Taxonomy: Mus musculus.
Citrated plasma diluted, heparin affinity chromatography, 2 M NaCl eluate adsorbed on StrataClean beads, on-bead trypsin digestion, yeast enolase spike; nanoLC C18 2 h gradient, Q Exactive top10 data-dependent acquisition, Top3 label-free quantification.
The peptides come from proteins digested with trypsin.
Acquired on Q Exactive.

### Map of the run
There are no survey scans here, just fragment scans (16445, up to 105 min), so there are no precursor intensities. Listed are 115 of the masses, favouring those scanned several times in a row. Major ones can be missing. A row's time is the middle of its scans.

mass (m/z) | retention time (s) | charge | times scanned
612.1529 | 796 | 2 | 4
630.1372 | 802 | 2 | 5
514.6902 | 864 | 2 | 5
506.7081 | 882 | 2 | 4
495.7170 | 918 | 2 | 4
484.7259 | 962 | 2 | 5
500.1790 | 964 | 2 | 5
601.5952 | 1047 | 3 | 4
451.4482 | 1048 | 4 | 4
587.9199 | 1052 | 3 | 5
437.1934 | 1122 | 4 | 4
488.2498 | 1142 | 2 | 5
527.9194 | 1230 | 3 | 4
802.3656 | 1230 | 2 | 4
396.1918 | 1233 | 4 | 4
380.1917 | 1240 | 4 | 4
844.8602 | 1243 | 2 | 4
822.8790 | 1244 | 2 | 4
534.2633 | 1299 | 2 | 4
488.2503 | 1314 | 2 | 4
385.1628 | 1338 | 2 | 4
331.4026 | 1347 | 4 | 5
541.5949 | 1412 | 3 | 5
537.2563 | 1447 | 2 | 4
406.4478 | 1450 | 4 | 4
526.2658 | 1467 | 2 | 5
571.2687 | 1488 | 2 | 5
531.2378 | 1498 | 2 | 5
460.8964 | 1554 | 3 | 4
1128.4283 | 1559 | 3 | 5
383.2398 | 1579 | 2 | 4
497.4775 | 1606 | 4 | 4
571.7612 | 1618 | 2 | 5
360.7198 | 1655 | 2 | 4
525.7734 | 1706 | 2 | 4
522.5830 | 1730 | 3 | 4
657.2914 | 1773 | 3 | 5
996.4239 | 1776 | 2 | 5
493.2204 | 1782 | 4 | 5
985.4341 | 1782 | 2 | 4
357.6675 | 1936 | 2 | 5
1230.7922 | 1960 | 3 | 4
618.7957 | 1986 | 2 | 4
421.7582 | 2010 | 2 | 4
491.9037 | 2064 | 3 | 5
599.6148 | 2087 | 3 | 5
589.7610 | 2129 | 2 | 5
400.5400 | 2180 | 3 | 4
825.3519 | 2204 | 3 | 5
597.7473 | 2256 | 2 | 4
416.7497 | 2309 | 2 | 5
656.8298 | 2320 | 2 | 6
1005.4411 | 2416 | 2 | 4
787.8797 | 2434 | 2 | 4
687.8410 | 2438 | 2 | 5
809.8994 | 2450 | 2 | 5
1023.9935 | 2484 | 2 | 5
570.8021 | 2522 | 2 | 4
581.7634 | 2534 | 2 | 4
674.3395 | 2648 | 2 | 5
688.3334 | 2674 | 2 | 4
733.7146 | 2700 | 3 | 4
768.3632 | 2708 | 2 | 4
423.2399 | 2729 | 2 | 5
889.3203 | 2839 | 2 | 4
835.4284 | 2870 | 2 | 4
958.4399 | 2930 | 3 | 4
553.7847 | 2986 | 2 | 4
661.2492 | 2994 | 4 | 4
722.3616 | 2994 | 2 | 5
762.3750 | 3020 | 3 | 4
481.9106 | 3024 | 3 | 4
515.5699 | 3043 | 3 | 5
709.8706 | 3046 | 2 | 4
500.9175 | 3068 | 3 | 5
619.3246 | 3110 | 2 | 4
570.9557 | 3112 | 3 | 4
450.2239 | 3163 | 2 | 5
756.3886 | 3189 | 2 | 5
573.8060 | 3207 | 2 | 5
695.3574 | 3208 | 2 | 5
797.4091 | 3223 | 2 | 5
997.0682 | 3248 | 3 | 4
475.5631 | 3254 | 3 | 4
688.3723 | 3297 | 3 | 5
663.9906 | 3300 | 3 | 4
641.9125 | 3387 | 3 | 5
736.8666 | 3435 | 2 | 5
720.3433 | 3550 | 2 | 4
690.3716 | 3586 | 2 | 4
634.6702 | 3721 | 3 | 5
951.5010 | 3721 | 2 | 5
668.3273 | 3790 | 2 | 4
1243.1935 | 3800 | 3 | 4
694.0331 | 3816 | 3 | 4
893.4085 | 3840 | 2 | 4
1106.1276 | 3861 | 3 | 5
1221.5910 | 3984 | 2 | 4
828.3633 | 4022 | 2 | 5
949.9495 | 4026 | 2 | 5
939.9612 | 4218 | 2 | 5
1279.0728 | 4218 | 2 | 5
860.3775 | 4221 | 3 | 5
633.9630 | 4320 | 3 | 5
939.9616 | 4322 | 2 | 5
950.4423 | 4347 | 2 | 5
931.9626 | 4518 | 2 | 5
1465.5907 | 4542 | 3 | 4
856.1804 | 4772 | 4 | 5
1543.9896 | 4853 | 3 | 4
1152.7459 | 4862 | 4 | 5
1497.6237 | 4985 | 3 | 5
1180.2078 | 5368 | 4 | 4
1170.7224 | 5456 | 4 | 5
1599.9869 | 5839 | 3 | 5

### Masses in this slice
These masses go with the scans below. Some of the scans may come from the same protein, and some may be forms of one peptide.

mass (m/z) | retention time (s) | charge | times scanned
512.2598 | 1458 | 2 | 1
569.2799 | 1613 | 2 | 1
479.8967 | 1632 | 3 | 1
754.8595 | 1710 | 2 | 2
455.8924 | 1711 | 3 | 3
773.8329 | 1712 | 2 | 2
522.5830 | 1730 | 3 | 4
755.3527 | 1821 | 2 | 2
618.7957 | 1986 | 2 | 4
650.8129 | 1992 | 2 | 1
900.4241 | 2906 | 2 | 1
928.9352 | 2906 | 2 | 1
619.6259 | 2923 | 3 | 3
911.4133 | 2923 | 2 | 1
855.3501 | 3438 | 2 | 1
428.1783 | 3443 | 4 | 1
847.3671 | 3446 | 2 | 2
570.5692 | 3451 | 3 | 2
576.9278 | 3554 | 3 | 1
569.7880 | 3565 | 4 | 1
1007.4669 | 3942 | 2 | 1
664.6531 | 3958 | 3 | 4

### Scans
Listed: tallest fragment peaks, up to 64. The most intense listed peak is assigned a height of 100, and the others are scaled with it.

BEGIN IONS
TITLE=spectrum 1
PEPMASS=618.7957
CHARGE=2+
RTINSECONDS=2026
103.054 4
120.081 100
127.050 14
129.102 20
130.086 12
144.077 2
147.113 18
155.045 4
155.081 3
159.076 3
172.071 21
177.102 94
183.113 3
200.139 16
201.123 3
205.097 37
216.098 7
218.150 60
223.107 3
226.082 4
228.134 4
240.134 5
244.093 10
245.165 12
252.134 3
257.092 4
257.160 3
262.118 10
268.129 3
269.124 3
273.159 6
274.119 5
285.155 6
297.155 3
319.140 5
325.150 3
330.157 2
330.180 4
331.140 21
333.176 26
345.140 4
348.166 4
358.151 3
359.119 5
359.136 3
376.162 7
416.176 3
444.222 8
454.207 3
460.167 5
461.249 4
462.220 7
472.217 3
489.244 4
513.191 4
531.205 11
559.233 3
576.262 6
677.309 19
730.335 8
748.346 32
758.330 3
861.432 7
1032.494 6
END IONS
Matched peaks: y(1) +K = 147.113 | y(2) +A = 218.150 | y(3) +D = 333.176 | y(4) +E = 462.220 | y(5) +N = 576.262 | y(6) +T = 677.309 | y(7) +A = 748.346 | y(8) +I = 861.432 | y(10) +GN = 1032.494 | b(2) +GF = 205.097 | b(3) +G = 262.118 | b(4) +N = 376.162 | b(5) +I = 489.244 | y(1)-H2O = 129.102 | y(1)-NH3 = 130.086 | y(2)-H2O = 200.139 | y(2)-NH3 = 201.123 | y(5)-NH3 = 559.233 | y(7)-H2O = 730.335 | b(4)-H2O = 358.151 | b(4)-NH3 = 359.136 | b(5)-NH3 = 472.217 | a(2) = 177.102 | a(4) = 348.166 | a(5) = 461.249 | internal GN-CO = 144.077 | internal GN = 172.071 | internal TN = 216.098 | internal NE-H2O = 226.082 | internal NI = 228.134 | internal NE = 244.093 | internal GNI = 285.155 | internal FGN = 319.140 | internal TNE = 345.140 | internal NED = 359.119 | internal ATNE = 416.176 | internal TNED = 460.167 | imm F = 120.081
Candidates, best first:
* GFGNIATNEDAK, probability 99%

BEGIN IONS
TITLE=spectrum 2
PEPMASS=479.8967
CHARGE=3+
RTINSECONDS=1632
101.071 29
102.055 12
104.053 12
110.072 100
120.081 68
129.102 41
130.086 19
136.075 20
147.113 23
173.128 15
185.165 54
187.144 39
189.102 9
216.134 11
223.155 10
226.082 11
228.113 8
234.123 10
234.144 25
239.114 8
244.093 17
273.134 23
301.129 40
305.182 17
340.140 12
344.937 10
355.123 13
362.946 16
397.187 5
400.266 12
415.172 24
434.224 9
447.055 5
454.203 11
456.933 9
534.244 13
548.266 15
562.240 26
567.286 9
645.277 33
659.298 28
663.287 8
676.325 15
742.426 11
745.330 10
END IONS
Matched peaks: y(1) +K = 147.113 | y(2) +S = 234.144 | y(3) +A = 305.182 | y(4) +E = 434.224 | y(5) +N = 548.266 | y(6) +Q = 676.325 | b(2) +HY = 301.129 | b(4) +GG = 415.172 | b(5) +F = 562.240 | b(6) +T = 663.287 | y(1)-H2O = 129.102 | y(1)-NH3 = 130.086 | y(2)-H2O = 216.134 | y(6)-NH3 = 659.298 | b(3)-H2O = 340.140 | b(6)-H2O = 645.277 | a(2) = 273.134 | a(5) = 534.244 | internal NE-H2O = 226.082 | internal NE = 244.093 | imm Q = 101.071 | imm E = 102.055 | imm H = 110.072 | imm F = 120.081 | imm Y = 136.075
Candidates, best first:
* HYGGFTVQNEASK, probability 99%

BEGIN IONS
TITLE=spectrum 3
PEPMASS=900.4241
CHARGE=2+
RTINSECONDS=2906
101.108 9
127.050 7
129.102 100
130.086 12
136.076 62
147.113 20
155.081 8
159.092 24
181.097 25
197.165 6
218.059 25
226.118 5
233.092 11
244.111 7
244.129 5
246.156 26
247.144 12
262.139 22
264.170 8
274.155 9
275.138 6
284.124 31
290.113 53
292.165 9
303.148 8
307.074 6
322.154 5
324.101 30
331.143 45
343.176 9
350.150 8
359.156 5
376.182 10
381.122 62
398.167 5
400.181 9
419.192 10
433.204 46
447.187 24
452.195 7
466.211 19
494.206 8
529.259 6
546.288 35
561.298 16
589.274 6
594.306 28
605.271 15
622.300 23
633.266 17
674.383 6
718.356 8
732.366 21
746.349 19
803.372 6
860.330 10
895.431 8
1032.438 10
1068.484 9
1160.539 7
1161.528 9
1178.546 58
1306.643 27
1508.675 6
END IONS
Matched peaks: y(1) +K = 147.113 | y(2) +D = 262.139 | y(3) +N = 376.182 | y(4) +G = 433.204 | y(5) +L = 546.288 | y(6) +W = 732.366 | y(7) +Y = 895.431 | y(10) +PGE = 1178.546 | y(13) +C[Carbamidomethyl]GL = 1508.675 | b(2) +KY = 292.165 | b(3) +C[Carbamidomethyl] = 452.195 | b(5) +GL = 622.300 | b(9) = 1068.484 | y(1)-H2O = 129.102 | y(1)-NH3 = 130.086 | y(2)-H2O = 244.129 | y(3)-NH3 = 359.156 | y(5)-NH3 = 529.259 | y(10)-H2O = 1160.539 | y(10)-NH3 = 1161.528 | b(2)-H2O = 274.155 | b(2)-NH3 = 275.138 | b(5)-NH3 = 605.271 | a(1) = 101.108 | a(2) = 264.170 | a(5) = 594.306 | internal PGE = 284.124 | internal C[Carbamidomethyl]GL = 331.143 | internal YC[Carbamidomethyl]G = 381.122 | internal LGND = 400.181 | internal PGEY = 447.187 | internal YC[Carbamidomethyl]GL = 494.206 | internal PGEYW = 633.266 | internal PGEYWL = 746.349 | imm Y = 136.076 | imm W = 159.092
Candidates, best first:
* KYC[Carbamidomethyl]GLPGEYWLGNDK, probability 99%

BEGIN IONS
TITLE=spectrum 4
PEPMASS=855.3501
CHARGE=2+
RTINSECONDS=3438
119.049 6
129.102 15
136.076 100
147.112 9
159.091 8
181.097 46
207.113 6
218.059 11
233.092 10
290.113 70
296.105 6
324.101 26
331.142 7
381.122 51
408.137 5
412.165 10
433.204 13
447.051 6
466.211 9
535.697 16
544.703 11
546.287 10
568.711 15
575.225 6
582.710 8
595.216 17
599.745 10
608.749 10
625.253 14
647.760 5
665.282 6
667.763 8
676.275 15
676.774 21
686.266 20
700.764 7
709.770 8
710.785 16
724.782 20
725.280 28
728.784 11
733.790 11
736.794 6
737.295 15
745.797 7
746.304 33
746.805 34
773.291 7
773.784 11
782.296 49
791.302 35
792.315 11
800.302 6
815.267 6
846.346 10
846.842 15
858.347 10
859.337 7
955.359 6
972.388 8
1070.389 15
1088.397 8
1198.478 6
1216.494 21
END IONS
Relative to scan 3, this peptide measures about 90.15 Da lighter. Shared peaks include that scan's y(1), y(4) and y(5).
Matched peaks: y(1) +K = 147.112 | y(4) +GND = 433.204 | y(5) +L = 546.287 | y(10) = 1216.494 | y(10)++ = 608.749 | b(2) +YC[Carbamidomethyl] = 324.101 | b(3) +G = 381.122 | b(7) = 815.267 | y(1)-H2O = 129.102 | y(10)-H2O = 1198.478 | y(10)-H2O++ = 599.745 | a(2) = 296.105 | precursor-H2O++ = 846.346 | precursor-NH3++ = 846.842 | internal C[Carbamidomethyl]GL = 331.142 | imm Y = 136.076 | imm W = 159.091
Candidates, best first:
* YC[Carbamidomethyl]GLPGEYWLGNDK with a calcium ion in place of two protons (+37.947 Da) (unlocalised), probability 90%

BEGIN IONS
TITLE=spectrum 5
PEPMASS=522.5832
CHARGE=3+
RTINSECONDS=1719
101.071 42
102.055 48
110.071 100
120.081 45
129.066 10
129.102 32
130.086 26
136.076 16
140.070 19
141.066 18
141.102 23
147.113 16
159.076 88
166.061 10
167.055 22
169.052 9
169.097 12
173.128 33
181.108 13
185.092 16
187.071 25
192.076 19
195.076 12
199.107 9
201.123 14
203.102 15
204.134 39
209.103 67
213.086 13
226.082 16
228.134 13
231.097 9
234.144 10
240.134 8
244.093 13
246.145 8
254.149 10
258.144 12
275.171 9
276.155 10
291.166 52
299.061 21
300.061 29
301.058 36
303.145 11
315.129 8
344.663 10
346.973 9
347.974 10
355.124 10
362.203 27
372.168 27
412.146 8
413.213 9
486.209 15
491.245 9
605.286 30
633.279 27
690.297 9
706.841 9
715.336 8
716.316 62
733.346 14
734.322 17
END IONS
Matched peaks: y(1) +K = 147.113 | y(2) +S = 234.144 | y(4) +E[Carbamidomethyl]A = 491.245 | y(5) +N = 605.286 | y(5)++ = 303.145 | y(6) +Q = 733.346 | b(2) +AH = 209.103 | b(3) +Y = 372.168 | b(5) +GG = 486.209 | b(6) +F = 633.279 | b(7) +T = 734.322 | y(1)-H2O = 129.102 | y(1)-NH3 = 130.086 | y(6)-H2O = 715.336 | b(7)-H2O = 716.316 | a(2) = 181.108 | imm Q = 101.071 | imm H = 110.071 | imm F = 120.081 | imm Y = 136.076
Candidates, best first:
* AHYGGFTVQNE[Carbamidomethyl]ASK, probability 25%

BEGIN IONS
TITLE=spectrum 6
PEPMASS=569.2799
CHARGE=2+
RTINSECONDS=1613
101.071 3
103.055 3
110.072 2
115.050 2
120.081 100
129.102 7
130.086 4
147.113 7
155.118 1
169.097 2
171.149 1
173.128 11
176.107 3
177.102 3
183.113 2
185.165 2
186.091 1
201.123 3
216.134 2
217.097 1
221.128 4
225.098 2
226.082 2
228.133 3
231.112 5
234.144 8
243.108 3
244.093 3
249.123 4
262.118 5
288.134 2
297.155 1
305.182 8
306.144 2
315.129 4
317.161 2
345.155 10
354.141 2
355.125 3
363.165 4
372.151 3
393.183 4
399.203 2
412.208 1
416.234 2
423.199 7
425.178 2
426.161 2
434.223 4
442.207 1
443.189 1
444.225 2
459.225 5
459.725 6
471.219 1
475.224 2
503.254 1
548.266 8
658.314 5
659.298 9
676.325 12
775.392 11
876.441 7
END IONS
Relative to scan 2, this peptide measures about 300.12 Da lighter. Shared peaks include that scan's y(1), y(2), y(3), y(4), y(5) and y(6). Shifted by that mass: scan 2's b(4) to 115.050 (b(2) here), b(5) to 262.118 (b(3) here), b(6) to 363.165 (b(4) here).
Matched peaks: y(1) +K = 147.113 | y(2) +S = 234.144 | y(3) +A = 305.182 | y(4) +E = 434.223 | y(5) +N = 548.266 | y(6) +Q = 676.325 | y(7) +V = 775.392 | y(8) +T = 876.441 | b(2) +GG = 115.050 | b(3) +F = 262.118 | b(4) +T = 363.165 | y(1)-H2O = 129.102 | y(1)-NH3 = 130.086 | y(2)-H2O = 216.134 | y(6)-H2O = 658.314 | y(6)-NH3 = 659.298 | y(9)-H2O++ = 503.254 | b(4)-H2O = 345.155 | b(5)-H2O = 444.225 | internal TV-CO = 173.128 | internal TV-H2O = 183.113 | internal TV = 201.123 | internal FT-CO = 221.128 | internal NE-H2O = 226.082 | internal VQ = 228.133 | internal FT-H2O = 231.112 | internal QN = 243.108 | internal NE = 244.093 | internal FT = 249.123 | internal GFT-H2O = 288.134 | internal GFT = 306.144 | internal NEA = 315.129 | internal QNE-H2O = 354.141 | internal QNE = 372.151 | internal QNEA = 443.189 | internal VQNE = 471.219 | imm Q = 101.071 | imm F = 120.081
Candidates, best first:
* GGFTVQNEASK, probability 99%

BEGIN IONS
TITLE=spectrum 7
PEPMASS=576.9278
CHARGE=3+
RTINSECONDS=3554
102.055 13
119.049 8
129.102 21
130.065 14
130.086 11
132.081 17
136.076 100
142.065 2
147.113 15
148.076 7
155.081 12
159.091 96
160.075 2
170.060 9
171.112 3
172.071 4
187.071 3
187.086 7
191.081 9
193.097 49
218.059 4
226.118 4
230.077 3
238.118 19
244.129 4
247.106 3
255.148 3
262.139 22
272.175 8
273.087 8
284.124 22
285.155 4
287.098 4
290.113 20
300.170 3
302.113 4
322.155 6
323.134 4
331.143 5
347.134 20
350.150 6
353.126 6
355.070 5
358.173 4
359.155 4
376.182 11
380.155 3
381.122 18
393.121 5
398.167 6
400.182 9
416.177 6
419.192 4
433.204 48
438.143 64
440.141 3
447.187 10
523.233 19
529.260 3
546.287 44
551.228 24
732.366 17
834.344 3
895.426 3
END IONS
Against scan 4, this peptide measures about 19.08 Da heavier. Recurring here: scan 4's y(1), y(4) and y(5). Shifted by that mass: that scan's b(7) to 834.344.
Matched peaks: y(1) +K = 147.113 | y(2) +D = 262.139 | y(3) +N = 376.182 | y(4) +G = 433.204 | y(5) +L = 546.287 | y(6) +W = 732.366 | y(7) +Y = 895.426 | b(2) +[Carbamidomethyl]-YC[Carbamidomethyl] = 381.122 | b(3) +G = 438.143 | b(4) +L = 551.228 | b(7) +PGE = 834.344 | y(1)-H2O = 129.102 | y(1)-NH3 = 130.086 | y(2)-H2O = 244.129 | y(3)-H2O = 358.173 | y(3)-NH3 = 359.155 | y(4)-NH3 = 416.177 | y(5)-NH3 = 529.260 | a(1) = 193.097 | a(2) = 353.126 | a(4) = 523.233 | internal PG = 155.081 | internal GL = 171.112 | internal GN = 172.071 | internal GE = 187.071 | internal C[Carbamidomethyl]G = 218.059 | internal ND = 230.077 | internal WL-CO = 272.175 | internal PGE = 284.124 | internal LGN = 285.155 | internal GND = 287.098 | internal WL = 300.170 | internal YW-CO = 322.155 | internal C[Carbamidomethyl]GL = 331.143 | internal YW = 350.150 | internal LGND = 400.182 | internal PGEY = 447.187 | imm E = 102.055 | imm Y = 136.076 | imm W = 159.091
Candidates, best first:
* [Carbamidomethyl]-YC[Carbamidomethyl]GLPGEYWLGNDK, probability 90%

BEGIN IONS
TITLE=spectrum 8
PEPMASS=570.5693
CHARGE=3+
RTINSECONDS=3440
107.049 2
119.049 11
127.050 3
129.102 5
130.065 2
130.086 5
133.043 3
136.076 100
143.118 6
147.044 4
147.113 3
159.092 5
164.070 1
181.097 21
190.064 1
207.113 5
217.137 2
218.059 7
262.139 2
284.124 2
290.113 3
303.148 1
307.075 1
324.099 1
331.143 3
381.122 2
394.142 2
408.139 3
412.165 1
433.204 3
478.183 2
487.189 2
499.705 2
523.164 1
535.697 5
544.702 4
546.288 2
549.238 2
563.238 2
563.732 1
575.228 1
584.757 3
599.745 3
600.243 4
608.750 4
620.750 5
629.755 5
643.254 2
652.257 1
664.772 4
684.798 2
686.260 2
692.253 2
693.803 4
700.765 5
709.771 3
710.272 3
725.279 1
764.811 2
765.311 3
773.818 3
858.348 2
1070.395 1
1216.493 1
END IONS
Same neutral mass as scan 4, at another charge and at about the same time. Recurring here: scan 4's b(2), b(3), y(1), y(4), y(5), y(10) and y(10)++.
Matched peaks: y(1) +K = 147.113 | y(2) +D = 262.139 | y(4) +GN = 433.204 | y(5) +L = 546.288 | y(10) = 1216.493 | y(10)++ = 608.750 | y(12)++ +GL = 693.803 | y(13)++ +C[Carbamidomethyl] = 773.818 | b(2) +YC[Carbamidomethyl] = 324.099 | b(3) +G = 381.122 | y(1)-H2O = 129.102 | y(1)-NH3 = 130.086 | y(10)-H2O++ = 599.745 | y(10)-NH3++ = 600.243 | y(12)-H2O++ = 684.798 | y(13)-H2O++ = 764.811 | y(13)-NH3++ = 765.311 | internal C[Carbamidomethyl]G-CO = 190.064 | internal C[Carbamidomethyl]G = 218.059 | internal C[Carbamidomethyl]GL = 331.143 | imm C(cam) = 133.043 | imm Y = 136.076 | imm W = 159.092
Candidates, best first:
* YC[Carbamidomethyl]GLPGEYWLGNDK and a calcium ion in place of two protons (+37.947 Da), position not fixed by the fragments, probability 90%

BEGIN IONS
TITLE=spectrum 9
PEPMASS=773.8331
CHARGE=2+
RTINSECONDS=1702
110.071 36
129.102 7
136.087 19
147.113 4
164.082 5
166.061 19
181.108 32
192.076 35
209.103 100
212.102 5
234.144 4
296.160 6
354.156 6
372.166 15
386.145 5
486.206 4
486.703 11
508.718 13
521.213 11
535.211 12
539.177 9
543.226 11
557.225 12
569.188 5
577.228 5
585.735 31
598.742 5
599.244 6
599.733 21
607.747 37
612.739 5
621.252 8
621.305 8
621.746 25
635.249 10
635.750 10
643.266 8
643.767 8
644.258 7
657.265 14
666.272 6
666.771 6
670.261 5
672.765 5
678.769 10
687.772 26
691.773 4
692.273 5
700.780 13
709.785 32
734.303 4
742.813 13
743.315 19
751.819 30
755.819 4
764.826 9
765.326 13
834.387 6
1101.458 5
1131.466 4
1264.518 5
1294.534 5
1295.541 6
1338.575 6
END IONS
Matched peaks: y(1) +K = 147.113 | y(2) +S = 234.144 | b(2) +AH = 209.103 | b(3) +Y = 372.166 | b(5) +GG = 486.206 | b(11)++ = 621.746 | b(12)++ +A = 657.265 | b(13)++ +S = 700.780 | y(1)-H2O = 129.102 | y(5)-NH3 = 569.188 | y(10)-NH3 = 1101.458 | b(3)-H2O = 354.156 | b(11)-H2O++ = 612.739 | b(13)-H2O++ = 691.773 | b(13)-NH3++ = 692.273 | a(2) = 181.108 | precursor-H2O++ = 764.826 | precursor-NH3++ = 765.326 | imm H = 110.071
Candidates, best first:
* AHYGGFTVQNEASK with a calcium ion in place of two protons (+37.947 Da) (unlocalised), probability 40%

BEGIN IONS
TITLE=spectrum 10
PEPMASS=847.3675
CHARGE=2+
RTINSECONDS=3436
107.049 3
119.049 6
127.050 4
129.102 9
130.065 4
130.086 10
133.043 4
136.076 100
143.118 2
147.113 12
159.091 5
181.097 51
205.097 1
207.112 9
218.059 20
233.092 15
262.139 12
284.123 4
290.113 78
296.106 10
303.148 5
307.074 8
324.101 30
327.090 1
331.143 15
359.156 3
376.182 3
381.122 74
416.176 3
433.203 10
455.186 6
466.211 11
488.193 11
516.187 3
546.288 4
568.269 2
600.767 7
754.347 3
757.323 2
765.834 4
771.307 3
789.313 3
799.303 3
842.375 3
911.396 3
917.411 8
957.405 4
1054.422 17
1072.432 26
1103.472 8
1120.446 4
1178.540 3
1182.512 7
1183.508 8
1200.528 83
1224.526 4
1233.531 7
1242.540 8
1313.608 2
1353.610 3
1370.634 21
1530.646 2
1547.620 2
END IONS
Against scan 4, this peptide measures about 15.97 Da lighter. The peaks in common include that scan's b(2), b(3) and y(1). Shifted by that mass, divided by the ion's charge: scan 4's y(10) to 1200.528, y(10)++ to 600.767.
Matched peaks: y(1) +K = 147.113 | y(2) +D[Cation:Na] = 284.123 | y(4) +GN = 455.186 | y(5) +L = 568.269 | y(6) +W = 754.347 | y(7) +Y = 917.411 | y(9) +GE = 1103.472 | y(10) +P = 1200.528 | y(10)++ = 600.767 | y(11) +L = 1313.608 | y(12) +G = 1370.634 | y(13)++ +C[Carbamidomethyl] = 765.834 | b(2) +YC[Carbamidomethyl] = 324.101 | b(3) +G = 381.122 | b(13) = 1547.620 | y(1)-H2O = 129.102 | y(1)-NH3 = 130.086 | y(10)-H2O = 1182.512 | y(10)-NH3 = 1183.508 | y(12)-NH3 = 1353.610 | y(13)-NH3++ = 757.323 | a(2) = 296.106 | internal C[Carbamidomethyl]G = 218.059 | internal C[Carbamidomethyl]GL = 331.143 | imm C(cam) = 133.043 | imm Y = 136.076 | imm W = 159.091
Candidates, best first:
* YC[Carbamidomethyl]GLPGEYWLGNDK and a sodium ion in place of a proton (+21.982 Da), position not fixed by the fragments, probability 90%

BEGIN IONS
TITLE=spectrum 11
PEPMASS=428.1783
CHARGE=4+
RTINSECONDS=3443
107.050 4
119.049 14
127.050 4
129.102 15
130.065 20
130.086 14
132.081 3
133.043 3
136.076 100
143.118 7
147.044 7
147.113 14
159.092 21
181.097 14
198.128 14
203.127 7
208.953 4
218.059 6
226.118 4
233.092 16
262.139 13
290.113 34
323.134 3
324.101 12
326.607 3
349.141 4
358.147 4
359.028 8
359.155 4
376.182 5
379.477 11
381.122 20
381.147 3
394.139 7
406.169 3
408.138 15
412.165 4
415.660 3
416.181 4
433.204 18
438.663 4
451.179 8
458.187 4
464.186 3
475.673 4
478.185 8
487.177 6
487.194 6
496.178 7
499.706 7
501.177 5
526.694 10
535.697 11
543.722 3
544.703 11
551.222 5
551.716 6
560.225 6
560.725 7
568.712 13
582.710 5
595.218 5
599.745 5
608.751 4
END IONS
The same neutral mass as scan 4, at another charge and at about the same time. The peaks in common include scan 4's b(2), b(3), y(1), y(4) and y(10)++.
Matched peaks: y(1) +K = 147.113 | y(2) +D = 262.139 | y(3) +N = 376.182 | y(4) +G = 433.204 | y(9)++ = 560.225 | y(10)++ +P = 608.751 | b(2) +YC[Carbamidomethyl] = 324.101 | b(3) +G = 381.122 | y(1)-H2O = 129.102 | y(1)-NH3 = 130.086 | y(3)-NH3 = 359.155 | y(4)-NH3 = 416.181 | y(9)-H2O++ = 551.222 | y(9)-NH3++ = 551.716 | y(10)-H2O++ = 599.745 | internal C[Carbamidomethyl]G = 218.059 | imm C(cam) = 133.043 | imm Y = 136.076 | imm W = 159.092 | y(9)++ isotope = 560.725
Candidates, best first:
* YC[Carbamidomethyl]GLPGEYWLGNDK and a calcium ion in place of two protons (+37.947 Da), position not fixed by the fragments, probability 90%

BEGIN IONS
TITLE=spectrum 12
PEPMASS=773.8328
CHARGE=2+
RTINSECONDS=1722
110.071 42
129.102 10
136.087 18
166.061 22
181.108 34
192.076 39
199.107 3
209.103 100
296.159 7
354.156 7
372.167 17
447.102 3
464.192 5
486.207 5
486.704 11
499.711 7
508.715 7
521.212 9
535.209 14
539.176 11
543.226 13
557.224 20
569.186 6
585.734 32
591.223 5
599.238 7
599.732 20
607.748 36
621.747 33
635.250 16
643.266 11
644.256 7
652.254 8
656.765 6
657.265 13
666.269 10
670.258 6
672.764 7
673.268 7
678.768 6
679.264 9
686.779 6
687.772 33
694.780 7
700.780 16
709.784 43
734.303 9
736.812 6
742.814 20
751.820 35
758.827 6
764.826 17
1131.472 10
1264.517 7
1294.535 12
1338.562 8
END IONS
Matched peaks: y(12) = 1338.562 | b(2) +AH = 209.103 | b(3) +Y = 372.167 | b(5) +GG = 486.207 | b(11)++ = 621.747 | b(12)++ +A = 657.265 | b(13)++ +S = 700.780 | y(1)-H2O = 129.102 | y(5)-NH3 = 569.186 | b(3)-H2O = 354.156 | a(2) = 181.108 | precursor-H2O++ = 764.826 | imm H = 110.071
Candidates, best first:
* AHYGGFTVQNEASK with a calcium ion in place of two protons (+37.947 Da); the site is not settled, probability 40%

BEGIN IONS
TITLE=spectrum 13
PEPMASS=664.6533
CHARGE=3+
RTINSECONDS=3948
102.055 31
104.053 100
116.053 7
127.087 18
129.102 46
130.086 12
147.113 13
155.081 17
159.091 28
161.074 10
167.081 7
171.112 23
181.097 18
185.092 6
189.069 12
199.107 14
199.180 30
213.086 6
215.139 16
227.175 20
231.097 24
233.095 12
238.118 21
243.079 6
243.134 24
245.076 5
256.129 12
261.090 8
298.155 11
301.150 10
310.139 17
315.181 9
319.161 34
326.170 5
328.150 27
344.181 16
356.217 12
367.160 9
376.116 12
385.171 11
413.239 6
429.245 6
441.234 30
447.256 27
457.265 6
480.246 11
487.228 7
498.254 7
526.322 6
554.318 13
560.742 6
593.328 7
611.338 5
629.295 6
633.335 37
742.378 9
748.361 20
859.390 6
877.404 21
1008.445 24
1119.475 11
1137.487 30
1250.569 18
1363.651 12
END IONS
Matched peaks: y(1) +K = 147.113 | y(3) +GD = 319.161 | y(4) +K = 447.256 | y(5) +W = 633.335 | y(6) +D = 748.361 | y(7) +E = 877.404 | y(8) +M = 1008.445 | y(9) +E = 1137.487 | y(10) +I = 1250.569 | y(11) +L = 1363.651 | b(2) +MG = 189.069 | b(6) = 629.295 | b(7) +L = 742.378 | y(1)-H2O = 129.102 | y(1)-NH3 = 130.086 | y(3)-H2O = 301.150 | y(4)-H2O = 429.245 | y(7)-H2O = 859.390 | y(9)-H2O = 1119.475 | a(2) = 161.074 | internal GP-CO = 127.087 | internal GP = 155.081 | internal PT-CO = 171.112 | internal PT-H2O = 181.097 | internal PT = 199.107 | internal LL-CO = 199.180 | internal TE-H2O = 213.086 | internal EL-CO = 215.139 | internal LL = 227.175 | internal TE = 231.097 | internal EM-CO = 233.095 | internal GPT-H2O = 238.118 | internal EM-H2O = 243.079 | internal EL = 243.134 | internal ED = 245.076 | internal GPT = 256.129 | internal EM = 261.090 | internal PTE-H2O = 310.139 | internal WK = 315.181 | internal TEL-H2O = 326.170 | internal PTE = 328.150 | internal TEL = 344.181 | internal ELL = 356.217 | internal MED = 376.116 | internal GPTE = 385.171 | internal PTEL = 441.234 | internal TELL = 457.265 | internal DWKG = 487.228 | internal PTELL = 554.318 | imm E = 102.055 | imm M = 104.053 | imm W = 159.091
Candidates, best first:
* MGPTELLIEMEDWKGDK, probability 99%

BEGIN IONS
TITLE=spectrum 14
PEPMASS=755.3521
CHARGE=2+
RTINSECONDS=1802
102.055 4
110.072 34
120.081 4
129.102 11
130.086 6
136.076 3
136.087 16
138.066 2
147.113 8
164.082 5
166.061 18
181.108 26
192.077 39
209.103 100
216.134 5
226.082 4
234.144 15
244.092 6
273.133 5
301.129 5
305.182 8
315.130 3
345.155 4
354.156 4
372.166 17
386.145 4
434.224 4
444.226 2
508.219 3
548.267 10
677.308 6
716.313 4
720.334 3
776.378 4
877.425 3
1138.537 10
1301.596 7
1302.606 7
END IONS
Relative to scan 2, the neutral mass is about 72.02 Da heavier. The peaks in common include that scan's y(1), y(2), y(3), y(4) and y(5).
Matched peaks: y(1) +K = 147.113 | y(2) +S = 234.144 | y(3) +A = 305.182 | y(4) +E = 434.224 | y(5) +N = 548.267 | y(6) +Q[Deamidated] = 677.308 | y(7) +V = 776.378 | y(8) +T = 877.425 | y(11) +GGF = 1138.537 | y(12) +Y = 1301.596 | b(2) +AH = 209.103 | b(3) +Y = 372.166 | y(1)-H2O = 129.102 | y(1)-NH3 = 130.086 | y(2)-H2O = 216.134 | b(3)-H2O = 354.156 | b(7)-H2O = 716.313 | a(2) = 181.108 | internal Q[Deamidated]N = 244.092 | internal HY-CO = 273.133 | internal HY = 301.129 | internal NEA = 315.130 | imm E = 102.055 | imm H = 110.072 | imm F = 120.081 | imm Y = 136.076 | y(12) isotope = 1302.606
Candidates, best first:
* AHYGGFTVQ[Deamidated]NEASK, probability 90%
* AHYGGFTVQN[Deamidated]EASK, probability 5%

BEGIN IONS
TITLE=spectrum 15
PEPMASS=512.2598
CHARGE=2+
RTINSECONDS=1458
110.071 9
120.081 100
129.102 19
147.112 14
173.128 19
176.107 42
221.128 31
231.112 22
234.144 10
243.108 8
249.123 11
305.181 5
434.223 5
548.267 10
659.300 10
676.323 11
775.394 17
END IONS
Against scan 6, the neutral mass is about 114.04 Da lighter. Shared peaks include that scan's y(1), y(2), y(3), y(4), y(5), y(6) and y(7). Moved by the same mass: scan 6's b(4) to 249.123 (b(2) here).
Matched peaks: y(1) +K = 147.112 | y(2) +S = 234.144 | y(3) +A = 305.181 | y(4) +E = 434.223 | y(5) +N = 548.267 | y(6) +Q = 676.323 | y(7) +V = 775.394 | b(2) +FT = 249.123 | y(1)-H2O = 129.102 | y(6)-NH3 = 659.300 | b(2)-H2O = 231.112 | a(2) = 221.128 | internal QN = 243.108 | imm F = 120.081
Candidates, best first:
* FTVQNEASK, probability 99%

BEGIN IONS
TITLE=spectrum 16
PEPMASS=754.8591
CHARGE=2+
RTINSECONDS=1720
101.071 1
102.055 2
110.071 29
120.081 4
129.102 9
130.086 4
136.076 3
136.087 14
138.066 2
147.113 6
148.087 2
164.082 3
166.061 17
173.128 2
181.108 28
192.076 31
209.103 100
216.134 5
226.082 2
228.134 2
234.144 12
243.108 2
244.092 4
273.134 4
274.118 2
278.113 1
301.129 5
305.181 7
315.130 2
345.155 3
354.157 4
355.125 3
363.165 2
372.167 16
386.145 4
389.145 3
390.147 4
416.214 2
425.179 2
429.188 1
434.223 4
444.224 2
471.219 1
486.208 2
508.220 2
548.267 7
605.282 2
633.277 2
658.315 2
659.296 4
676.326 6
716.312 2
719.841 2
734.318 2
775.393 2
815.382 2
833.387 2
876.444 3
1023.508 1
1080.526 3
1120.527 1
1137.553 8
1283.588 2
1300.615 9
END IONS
Relative to scan 14, the neutral mass is about 0.99 Da lighter. The peaks in common include scan 14's b(2), b(3), y(1), y(2), y(3), y(4) and y(5). Shifted by that mass: scan 14's y(6) to 676.326, y(7) to 775.393, y(8) to 876.444, y(11) to 1137.553, y(12) to 1300.615.
Matched peaks: y(1) +K = 147.113 | y(2) +S = 234.144 | y(3) +A = 305.181 | y(4) +E = 434.223 | y(5) +N = 548.267 | y(6) +Q = 676.326 | y(7) +V = 775.393 | y(8) +T = 876.444 | y(9) +F = 1023.508 | y(10) +G = 1080.526 | y(11) +G = 1137.553 | y(12) +Y = 1300.615 | b(2) +AH = 209.103 | b(3) +Y = 372.167 | b(4) +G = 429.188 | b(5) +G = 486.208 | b(6) +F = 633.277 | b(7) +T = 734.318 | b(8) +V = 833.387 | y(1)-H2O = 129.102 | y(1)-NH3 = 130.086 | y(2)-H2O = 216.134 | y(4)-H2O = 416.214 | y(6)-H2O = 658.315 | y(6)-NH3 = 659.296 | y(11)-NH3 = 1120.527 | y(12)-NH3 = 1283.588 | b(3)-H2O = 354.157 | b(7)-H2O = 716.312 | b(8)-H2O = 815.382 | a(2) = 181.108 | a(6) = 605.282 | internal NE-H2O = 226.082 | internal VQ = 228.134 | internal QN = 243.108 | internal NE = 244.092 | internal HY-CO = 273.134 | internal YGG = 278.113 | internal HY = 301.129 | internal NEA = 315.130 | internal GGFT = 363.165 | internal YGGF = 425.179 | internal VQNE = 471.219 | imm Q = 101.071 | imm E = 102.055 | imm H = 110.071 | imm F = 120.081 | imm Y = 136.076
Candidates, best first:
* AHYGGFTVQNEASK, probability 99%

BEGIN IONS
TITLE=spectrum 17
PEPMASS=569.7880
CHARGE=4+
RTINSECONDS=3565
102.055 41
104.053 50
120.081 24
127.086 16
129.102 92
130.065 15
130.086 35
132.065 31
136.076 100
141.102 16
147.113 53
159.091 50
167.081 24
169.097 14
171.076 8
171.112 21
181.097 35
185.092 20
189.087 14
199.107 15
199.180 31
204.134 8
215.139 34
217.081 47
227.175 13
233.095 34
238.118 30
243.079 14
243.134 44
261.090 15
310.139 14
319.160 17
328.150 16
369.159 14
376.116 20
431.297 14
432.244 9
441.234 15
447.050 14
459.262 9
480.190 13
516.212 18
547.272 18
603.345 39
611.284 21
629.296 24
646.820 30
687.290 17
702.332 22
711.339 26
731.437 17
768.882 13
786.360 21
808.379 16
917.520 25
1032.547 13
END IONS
Compared with scan 13, this peptide measures about 284.18 Da heavier. Recurring here: that scan's b(6) and y(1). Shifted by that mass: scan 13's y(3) to 603.345 (y(5) here), y(4) to 731.437 (y(6) here), y(5) to 917.520 (y(7) here), y(6) to 1032.547 (y(8) here).
Matched peaks: y(1) +K = 147.113 | y(3) +K[Carbamidomethyl]V = 431.297 | y(5) +GD = 603.345 | y(6) +K = 731.437 | y(7) +W = 917.520 | y(7)++ = 459.262 | y(8) +D = 1032.547 | y(10)++ +ME = 646.820 | y(11)++ +E = 711.339 | b(5) = 516.212 | b(6) +L = 629.296 | y(1)-H2O = 129.102 | y(1)-NH3 = 130.086 | y(11)-H2O++ = 702.332 | b(4)-H2O = 369.159 | b(6)-H2O = 611.284 | internal PTE-H2O = 310.139 | internal PTE = 328.150 | internal MED = 376.116 | internal PTEL = 441.234 | imm E = 102.055 | imm M = 104.053 | imm W = 159.091
Candidates, best first:
* MGPTELLIEMEDWKGDK[Carbamidomethyl]VK, probability 70%

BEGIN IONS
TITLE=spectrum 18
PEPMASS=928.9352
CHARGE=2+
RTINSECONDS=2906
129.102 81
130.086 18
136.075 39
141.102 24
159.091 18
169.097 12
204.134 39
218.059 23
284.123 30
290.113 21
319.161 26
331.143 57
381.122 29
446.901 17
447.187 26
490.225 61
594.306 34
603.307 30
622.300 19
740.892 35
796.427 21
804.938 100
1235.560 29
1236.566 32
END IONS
Matched peaks: y(1) +K[Carbamidomethyl] = 204.134 | y(2) +D = 319.161 | y(4) +GN = 490.225 | y(5) +L = 603.307 | y(10) = 1235.560 | b(5) = 622.300 | a(5) = 594.306 | internal PGE = 284.123 | internal C[Carbamidomethyl]GL = 331.143 | internal YC[Carbamidomethyl]G = 381.122 | internal PGEY = 447.187 | imm Y = 136.075 | imm W = 159.091 | y(10) isotope = 1236.566
Candidates, best first:
* KYC[Carbamidomethyl]GLPGEYWLGNDK[Carbamidomethyl], probability 25%
* KYC[Carbamidomethyl]GLPGEYWLGND[Carbamidomethyl]K, probability 15%

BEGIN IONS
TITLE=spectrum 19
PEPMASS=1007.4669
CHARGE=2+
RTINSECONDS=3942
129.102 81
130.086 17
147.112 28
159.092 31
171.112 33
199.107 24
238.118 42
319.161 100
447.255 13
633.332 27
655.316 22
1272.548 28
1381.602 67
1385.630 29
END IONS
Matched peaks: y(1) +K = 147.112 | y(3) +GD = 319.161 | y(4) +K = 447.255 | y(5) +W = 633.332 | y(10) = 1272.548 | y(11) +L = 1385.630 | b(12) = 1381.602 | y(1)-H2O = 129.102 | y(1)-NH3 = 130.086 | internal PT-CO = 171.112 | internal PT = 199.107 | imm W = 159.092
Candidates, best first:
* MGPTELLIEMEDWKGDK plus a sodium ion in place of a proton (+21.982 Da), site not determined, probability 40%

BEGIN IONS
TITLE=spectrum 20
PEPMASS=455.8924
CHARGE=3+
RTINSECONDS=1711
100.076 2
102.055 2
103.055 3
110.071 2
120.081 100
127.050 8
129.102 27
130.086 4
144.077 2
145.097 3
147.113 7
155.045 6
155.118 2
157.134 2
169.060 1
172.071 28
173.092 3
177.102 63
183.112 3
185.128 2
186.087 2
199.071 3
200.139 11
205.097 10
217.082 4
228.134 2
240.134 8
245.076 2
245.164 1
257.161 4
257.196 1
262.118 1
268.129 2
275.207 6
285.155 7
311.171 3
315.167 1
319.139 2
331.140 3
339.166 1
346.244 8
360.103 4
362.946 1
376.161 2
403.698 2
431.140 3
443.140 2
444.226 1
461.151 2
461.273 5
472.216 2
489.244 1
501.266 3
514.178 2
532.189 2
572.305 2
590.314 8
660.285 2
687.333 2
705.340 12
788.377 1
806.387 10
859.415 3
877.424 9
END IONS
Relative to scan 1, this peptide measures about 129.08 Da heavier. Shared peaks include scan 1's b(2), b(3), b(4), b(5) and y(1). Moved by the same mass: that scan's y(5) to 705.340 (y(6) here), y(6) to 806.387 (y(7) here), y(7) to 877.424 (y(8) here).
Matched peaks: y(1) +K = 147.113 | y(2) +K = 275.207 | y(3) +A = 346.244 | y(4) +D = 461.273 | y(5) +E = 590.314 | y(6) +N[Deamidated] = 705.340 | y(7) +T = 806.387 | y(7)++ = 403.698 | y(8) +A = 877.424 | b(2) +GF = 205.097 | b(3) +G = 262.118 | b(4) +N = 376.161 | b(5) +I = 489.244 | y(1)-H2O = 129.102 | y(1)-NH3 = 130.086 | y(2)-H2O = 257.196 | y(5)-H2O = 572.305 | y(6)-H2O = 687.333 | y(7)-H2O = 788.377 | y(8)-H2O = 859.415 | b(5)-NH3 = 472.216 | a(2) = 177.102 | internal GN-CO = 144.077 | internal AT-CO = 145.097 | internal IA-CO = 157.134 | internal GN = 172.071 | internal AT = 173.092 | internal IA = 185.128 | internal TN[Deamidated]-H2O = 199.071 | internal AK = 200.139 | internal TN[Deamidated] = 217.082 | internal NI = 228.134 | internal N[Deamidated]E = 245.076 | internal GNI = 285.155 | internal DAK = 315.167 | internal FGN = 319.139 | internal N[Deamidated]ED = 360.103 | internal N[Deamidated]EDA = 431.140 | internal TN[Deamidated]ED = 461.151 | imm E = 102.055 | imm F = 120.081
Candidates, best first:
* GFGNIATN[Deamidated]EDAKK, probability 99%

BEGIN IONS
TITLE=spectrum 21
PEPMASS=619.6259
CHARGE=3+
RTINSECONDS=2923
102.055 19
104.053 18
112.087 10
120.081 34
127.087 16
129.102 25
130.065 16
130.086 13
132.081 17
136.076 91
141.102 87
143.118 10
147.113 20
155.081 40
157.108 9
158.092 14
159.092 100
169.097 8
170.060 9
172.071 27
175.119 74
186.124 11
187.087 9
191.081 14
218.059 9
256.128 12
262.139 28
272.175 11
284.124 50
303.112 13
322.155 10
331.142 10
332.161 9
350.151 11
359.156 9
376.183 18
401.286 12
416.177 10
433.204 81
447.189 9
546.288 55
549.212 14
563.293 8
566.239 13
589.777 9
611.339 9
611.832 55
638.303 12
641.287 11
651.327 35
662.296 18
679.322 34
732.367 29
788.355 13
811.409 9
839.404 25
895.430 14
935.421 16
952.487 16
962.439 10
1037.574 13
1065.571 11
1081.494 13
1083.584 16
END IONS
Against scan 3, this peptide measures about 57.02 Da heavier. Shared peaks include scan 3's y(1), y(2), y(3), y(4), y(5), y(6) and y(7). Moved by the same mass: that scan's b(5) to 679.322.
Matched peaks: y(1) +K = 147.113 | y(2) +D = 262.139 | y(3) +N = 376.183 | y(4) +G = 433.204 | y(5) +L = 546.288 | y(6) +W = 732.367 | y(7) +Y = 895.430 | y(9) +GE = 1081.494 | y(10)++ +P = 589.777 | b(1) +[Carbamidomethyl]-K = 186.124 | b(4) +YC[Carbamidomethyl]G = 566.239 | b(5) +L = 679.322 | b(8) +PGE = 962.439 | y(1)-H2O = 129.102 | y(1)-NH3 = 130.086 | y(3)-NH3 = 359.156 | y(4)-NH3 = 416.177 | b(2)-NH3 = 332.161 | b(4)-NH3 = 549.212 | b(5)-NH3 = 662.296 | a(5) = 651.327 | internal PG-CO = 127.087 | internal PG = 155.081 | internal GN = 172.071 | internal C[Carbamidomethyl]G = 218.059 | internal PGE = 284.124 | internal YW-CO = 322.155 | internal C[Carbamidomethyl]GL = 331.142 | internal YW = 350.151 | internal PGEY = 447.189 | imm E = 102.055 | imm Y = 136.076 | imm W = 159.092
Candidates, best first:
* [Carbamidomethyl]-KYC[Carbamidomethyl]GLPGEYWLGNDK, probability 85%

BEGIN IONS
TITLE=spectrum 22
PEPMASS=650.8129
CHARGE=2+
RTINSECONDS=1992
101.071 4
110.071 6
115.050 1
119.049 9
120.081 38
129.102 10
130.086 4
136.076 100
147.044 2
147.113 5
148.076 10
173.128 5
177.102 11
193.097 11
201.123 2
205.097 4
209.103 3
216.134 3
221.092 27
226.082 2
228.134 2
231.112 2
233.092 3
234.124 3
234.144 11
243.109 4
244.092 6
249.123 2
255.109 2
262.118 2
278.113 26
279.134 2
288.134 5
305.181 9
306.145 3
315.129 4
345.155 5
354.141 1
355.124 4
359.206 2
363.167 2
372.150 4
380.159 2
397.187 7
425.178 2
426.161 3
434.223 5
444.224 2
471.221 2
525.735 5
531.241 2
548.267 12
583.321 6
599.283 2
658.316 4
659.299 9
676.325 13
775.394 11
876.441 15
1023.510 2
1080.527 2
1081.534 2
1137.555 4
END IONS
Against scan 2, this peptide measures about 137.06 Da lighter. Recurring here: scan 2's y(1), y(2), y(3), y(4), y(5) and y(6). Shifted by that mass: that scan's b(4) to 278.113 (b(3) here), b(5) to 425.178 (b(4) here).
Matched peaks: y(1) +K = 147.113 | y(2) +S = 234.144 | y(3) +A = 305.181 | y(4) +E = 434.223 | y(5) +N = 548.267 | y(6) +Q = 676.325 | y(7) +V = 775.394 | y(8) +T = 876.441 | y(9) +F = 1023.510 | y(10) +G = 1080.527 | y(11) +G = 1137.555 | b(2) +YG = 221.092 | b(3) +G = 278.113 | b(4) +F = 425.178 | y(1)-H2O = 129.102 | y(1)-NH3 = 130.086 | y(2)-H2O = 216.134 | y(5)-NH3 = 531.241 | y(6)-H2O = 658.316 | y(6)-NH3 = 659.299 | a(2) = 193.097 | a(4) = 397.187 | internal GG = 115.050 | internal TV-CO = 173.128 | internal GF-CO = 177.102 | internal TV = 201.123 | internal GF = 205.097 | internal NE-H2O = 226.082 | internal VQ = 228.134 | internal FT-H2O = 231.112 | internal QN = 243.109 | internal NE = 244.092 | internal FT = 249.123 | internal GGF = 262.118 | internal GFT-H2O = 288.134 | internal GFT = 306.145 | internal NEA = 315.129 | internal QNE-H2O = 354.141 | internal GGFT = 363.167 | internal QNE = 372.150 | internal VQNE = 471.221 | imm Q = 101.071 | imm F = 120.081 | imm Y = 136.076 | y(10) isotope = 1081.534
Candidates, best first:
* YGGFTVQNEASK, probability 99%

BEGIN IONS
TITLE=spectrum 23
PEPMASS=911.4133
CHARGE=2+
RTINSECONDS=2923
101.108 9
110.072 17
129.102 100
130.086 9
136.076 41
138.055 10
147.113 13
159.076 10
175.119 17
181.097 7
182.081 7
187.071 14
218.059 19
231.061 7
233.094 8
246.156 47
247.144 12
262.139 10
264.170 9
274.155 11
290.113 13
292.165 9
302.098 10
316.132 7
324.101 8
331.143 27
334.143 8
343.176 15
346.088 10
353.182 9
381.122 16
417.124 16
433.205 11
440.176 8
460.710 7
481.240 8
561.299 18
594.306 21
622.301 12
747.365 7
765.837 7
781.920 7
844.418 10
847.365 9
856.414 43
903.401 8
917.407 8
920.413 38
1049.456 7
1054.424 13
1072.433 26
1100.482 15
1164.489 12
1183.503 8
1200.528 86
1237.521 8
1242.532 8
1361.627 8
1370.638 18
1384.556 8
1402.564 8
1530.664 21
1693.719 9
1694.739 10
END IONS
Against scan 3, the neutral mass is about 21.98 Da heavier. Shared peaks include that scan's b(2), b(5), y(1), y(2) and y(4). Shifted by that mass: that scan's y(10) to 1200.528, y(13) to 1530.664.
Matched peaks: y(1) +K = 147.113 | y(2) +D = 262.139 | y(4) +GN = 433.205 | y(10) = 1200.528 | y(12) +GL = 1370.638 | y(13) +C[Carbamidomethyl] = 1530.664 | y(13)++ = 765.837 | y(14) +Y = 1693.719 | y(14)++ = 847.365 | b(2) +KY = 292.165 | b(5) +C[Carbamidomethyl]GL = 622.301 | y(1)-H2O = 129.102 | y(1)-NH3 = 130.086 | y(10)-NH3 = 1183.503 | b(2)-H2O = 274.155 | a(1) = 101.108 | a(2) = 264.170 | a(5) = 594.306 | internal C[Carbamidomethyl]GL = 331.143 | internal YC[Carbamidomethyl]G = 381.122 | imm Y = 136.076
Candidates, best first:
* KYC[Carbamidomethyl]GLPGEYWLGNDK with a sodium ion in place of a proton (+21.982 Da) (unlocalised), probability 90%

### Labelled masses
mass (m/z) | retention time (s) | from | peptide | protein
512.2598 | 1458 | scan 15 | FTVQNEASK | Fgb
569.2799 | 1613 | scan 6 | GGFTVQNEASK | Fgb
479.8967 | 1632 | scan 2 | HYGGFTVQNEASK | Fgb
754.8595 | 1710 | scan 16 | AHYGGFTVQNEASK | Fgb
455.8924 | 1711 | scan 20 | GFGNIATN[Deamidated]EDAKK | Fgb
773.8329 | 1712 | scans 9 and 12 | AHYGGFTVQNEASK + a calcium ion in place of two protons (+37.947 Da) (site open) (only a guess) | Fgb, if the peptide is right
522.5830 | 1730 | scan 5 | AHYGGFTVQNE[Carbamidomethyl]ASK (only a guess) | Fgb, if the peptide is right
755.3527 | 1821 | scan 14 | AHYGGFTVQ[Deamidated]NEASK (site uncertain) | Fgb
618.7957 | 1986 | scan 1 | GFGNIATNEDAK | Fgb
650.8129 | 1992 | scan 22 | YGGFTVQNEASK | Fgb
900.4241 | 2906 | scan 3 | KYC[Carbamidomethyl]GLPGEYWLGNDK | Fgb
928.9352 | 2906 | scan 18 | KYC[Carbamidomethyl]GLPGEYWLGNDK[Carbamidomethyl] (only a guess) | Fgb, if the peptide is right
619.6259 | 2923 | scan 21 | [Carbamidomethyl]-KYC[Carbamidomethyl]GLPGEYWLGNDK | Fgb
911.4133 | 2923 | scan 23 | KYC[Carbamidomethyl]GLPGEYWLGNDK + a sodium ion in place of a proton (+21.982 Da) (site open) | Fgb
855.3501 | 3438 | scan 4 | YC[Carbamidomethyl]GLPGEYWLGNDK + a calcium ion in place of two protons (+37.947 Da) (site open) | Fgb
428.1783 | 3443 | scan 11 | YC[Carbamidomethyl]GLPGEYWLGNDK and a calcium ion in place of two protons (+37.947 Da), position not fixed by the fragments | Fgb
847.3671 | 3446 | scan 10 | YC[Carbamidomethyl]GLPGEYWLGNDK and a sodium ion in place of a proton (+21.982 Da), position not fixed by the fragments | Fgb
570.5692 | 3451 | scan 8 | YC[Carbamidomethyl]GLPGEYWLGNDK with a calcium ion in place of two protons (+37.947 Da); the site is not settled | Fgb
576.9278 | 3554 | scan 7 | [Carbamidomethyl]-YC[Carbamidomethyl]GLPGEYWLGNDK | Fgb
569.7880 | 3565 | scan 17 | MGPTELLIEMEDWKGDK[Carbamidomethyl]VK (uncertain) | Fgb, if the peptide is right
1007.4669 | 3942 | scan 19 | MGPTELLIEMEDWKGDK plus a sodium ion in place of a proton (+21.982 Da), site not determined (only a guess) | Fgb, if the peptide is right
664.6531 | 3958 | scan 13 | MGPTELLIEMEDWKGDK | Fgb

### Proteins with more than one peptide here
- Scans 1, 2, 3, 4, 6, 7, 8, 10, 11, 13, 14, 15, 16, 20, 21, 22 and 23: 10 peptides of Fibrinogen beta chain (Fgb, Q8K0E8). These scans cover residues 292-318, 325-341 and 344-357 of its 481 residues. Scans 5, 9, 12, 17, 18 and 19 may belong here too.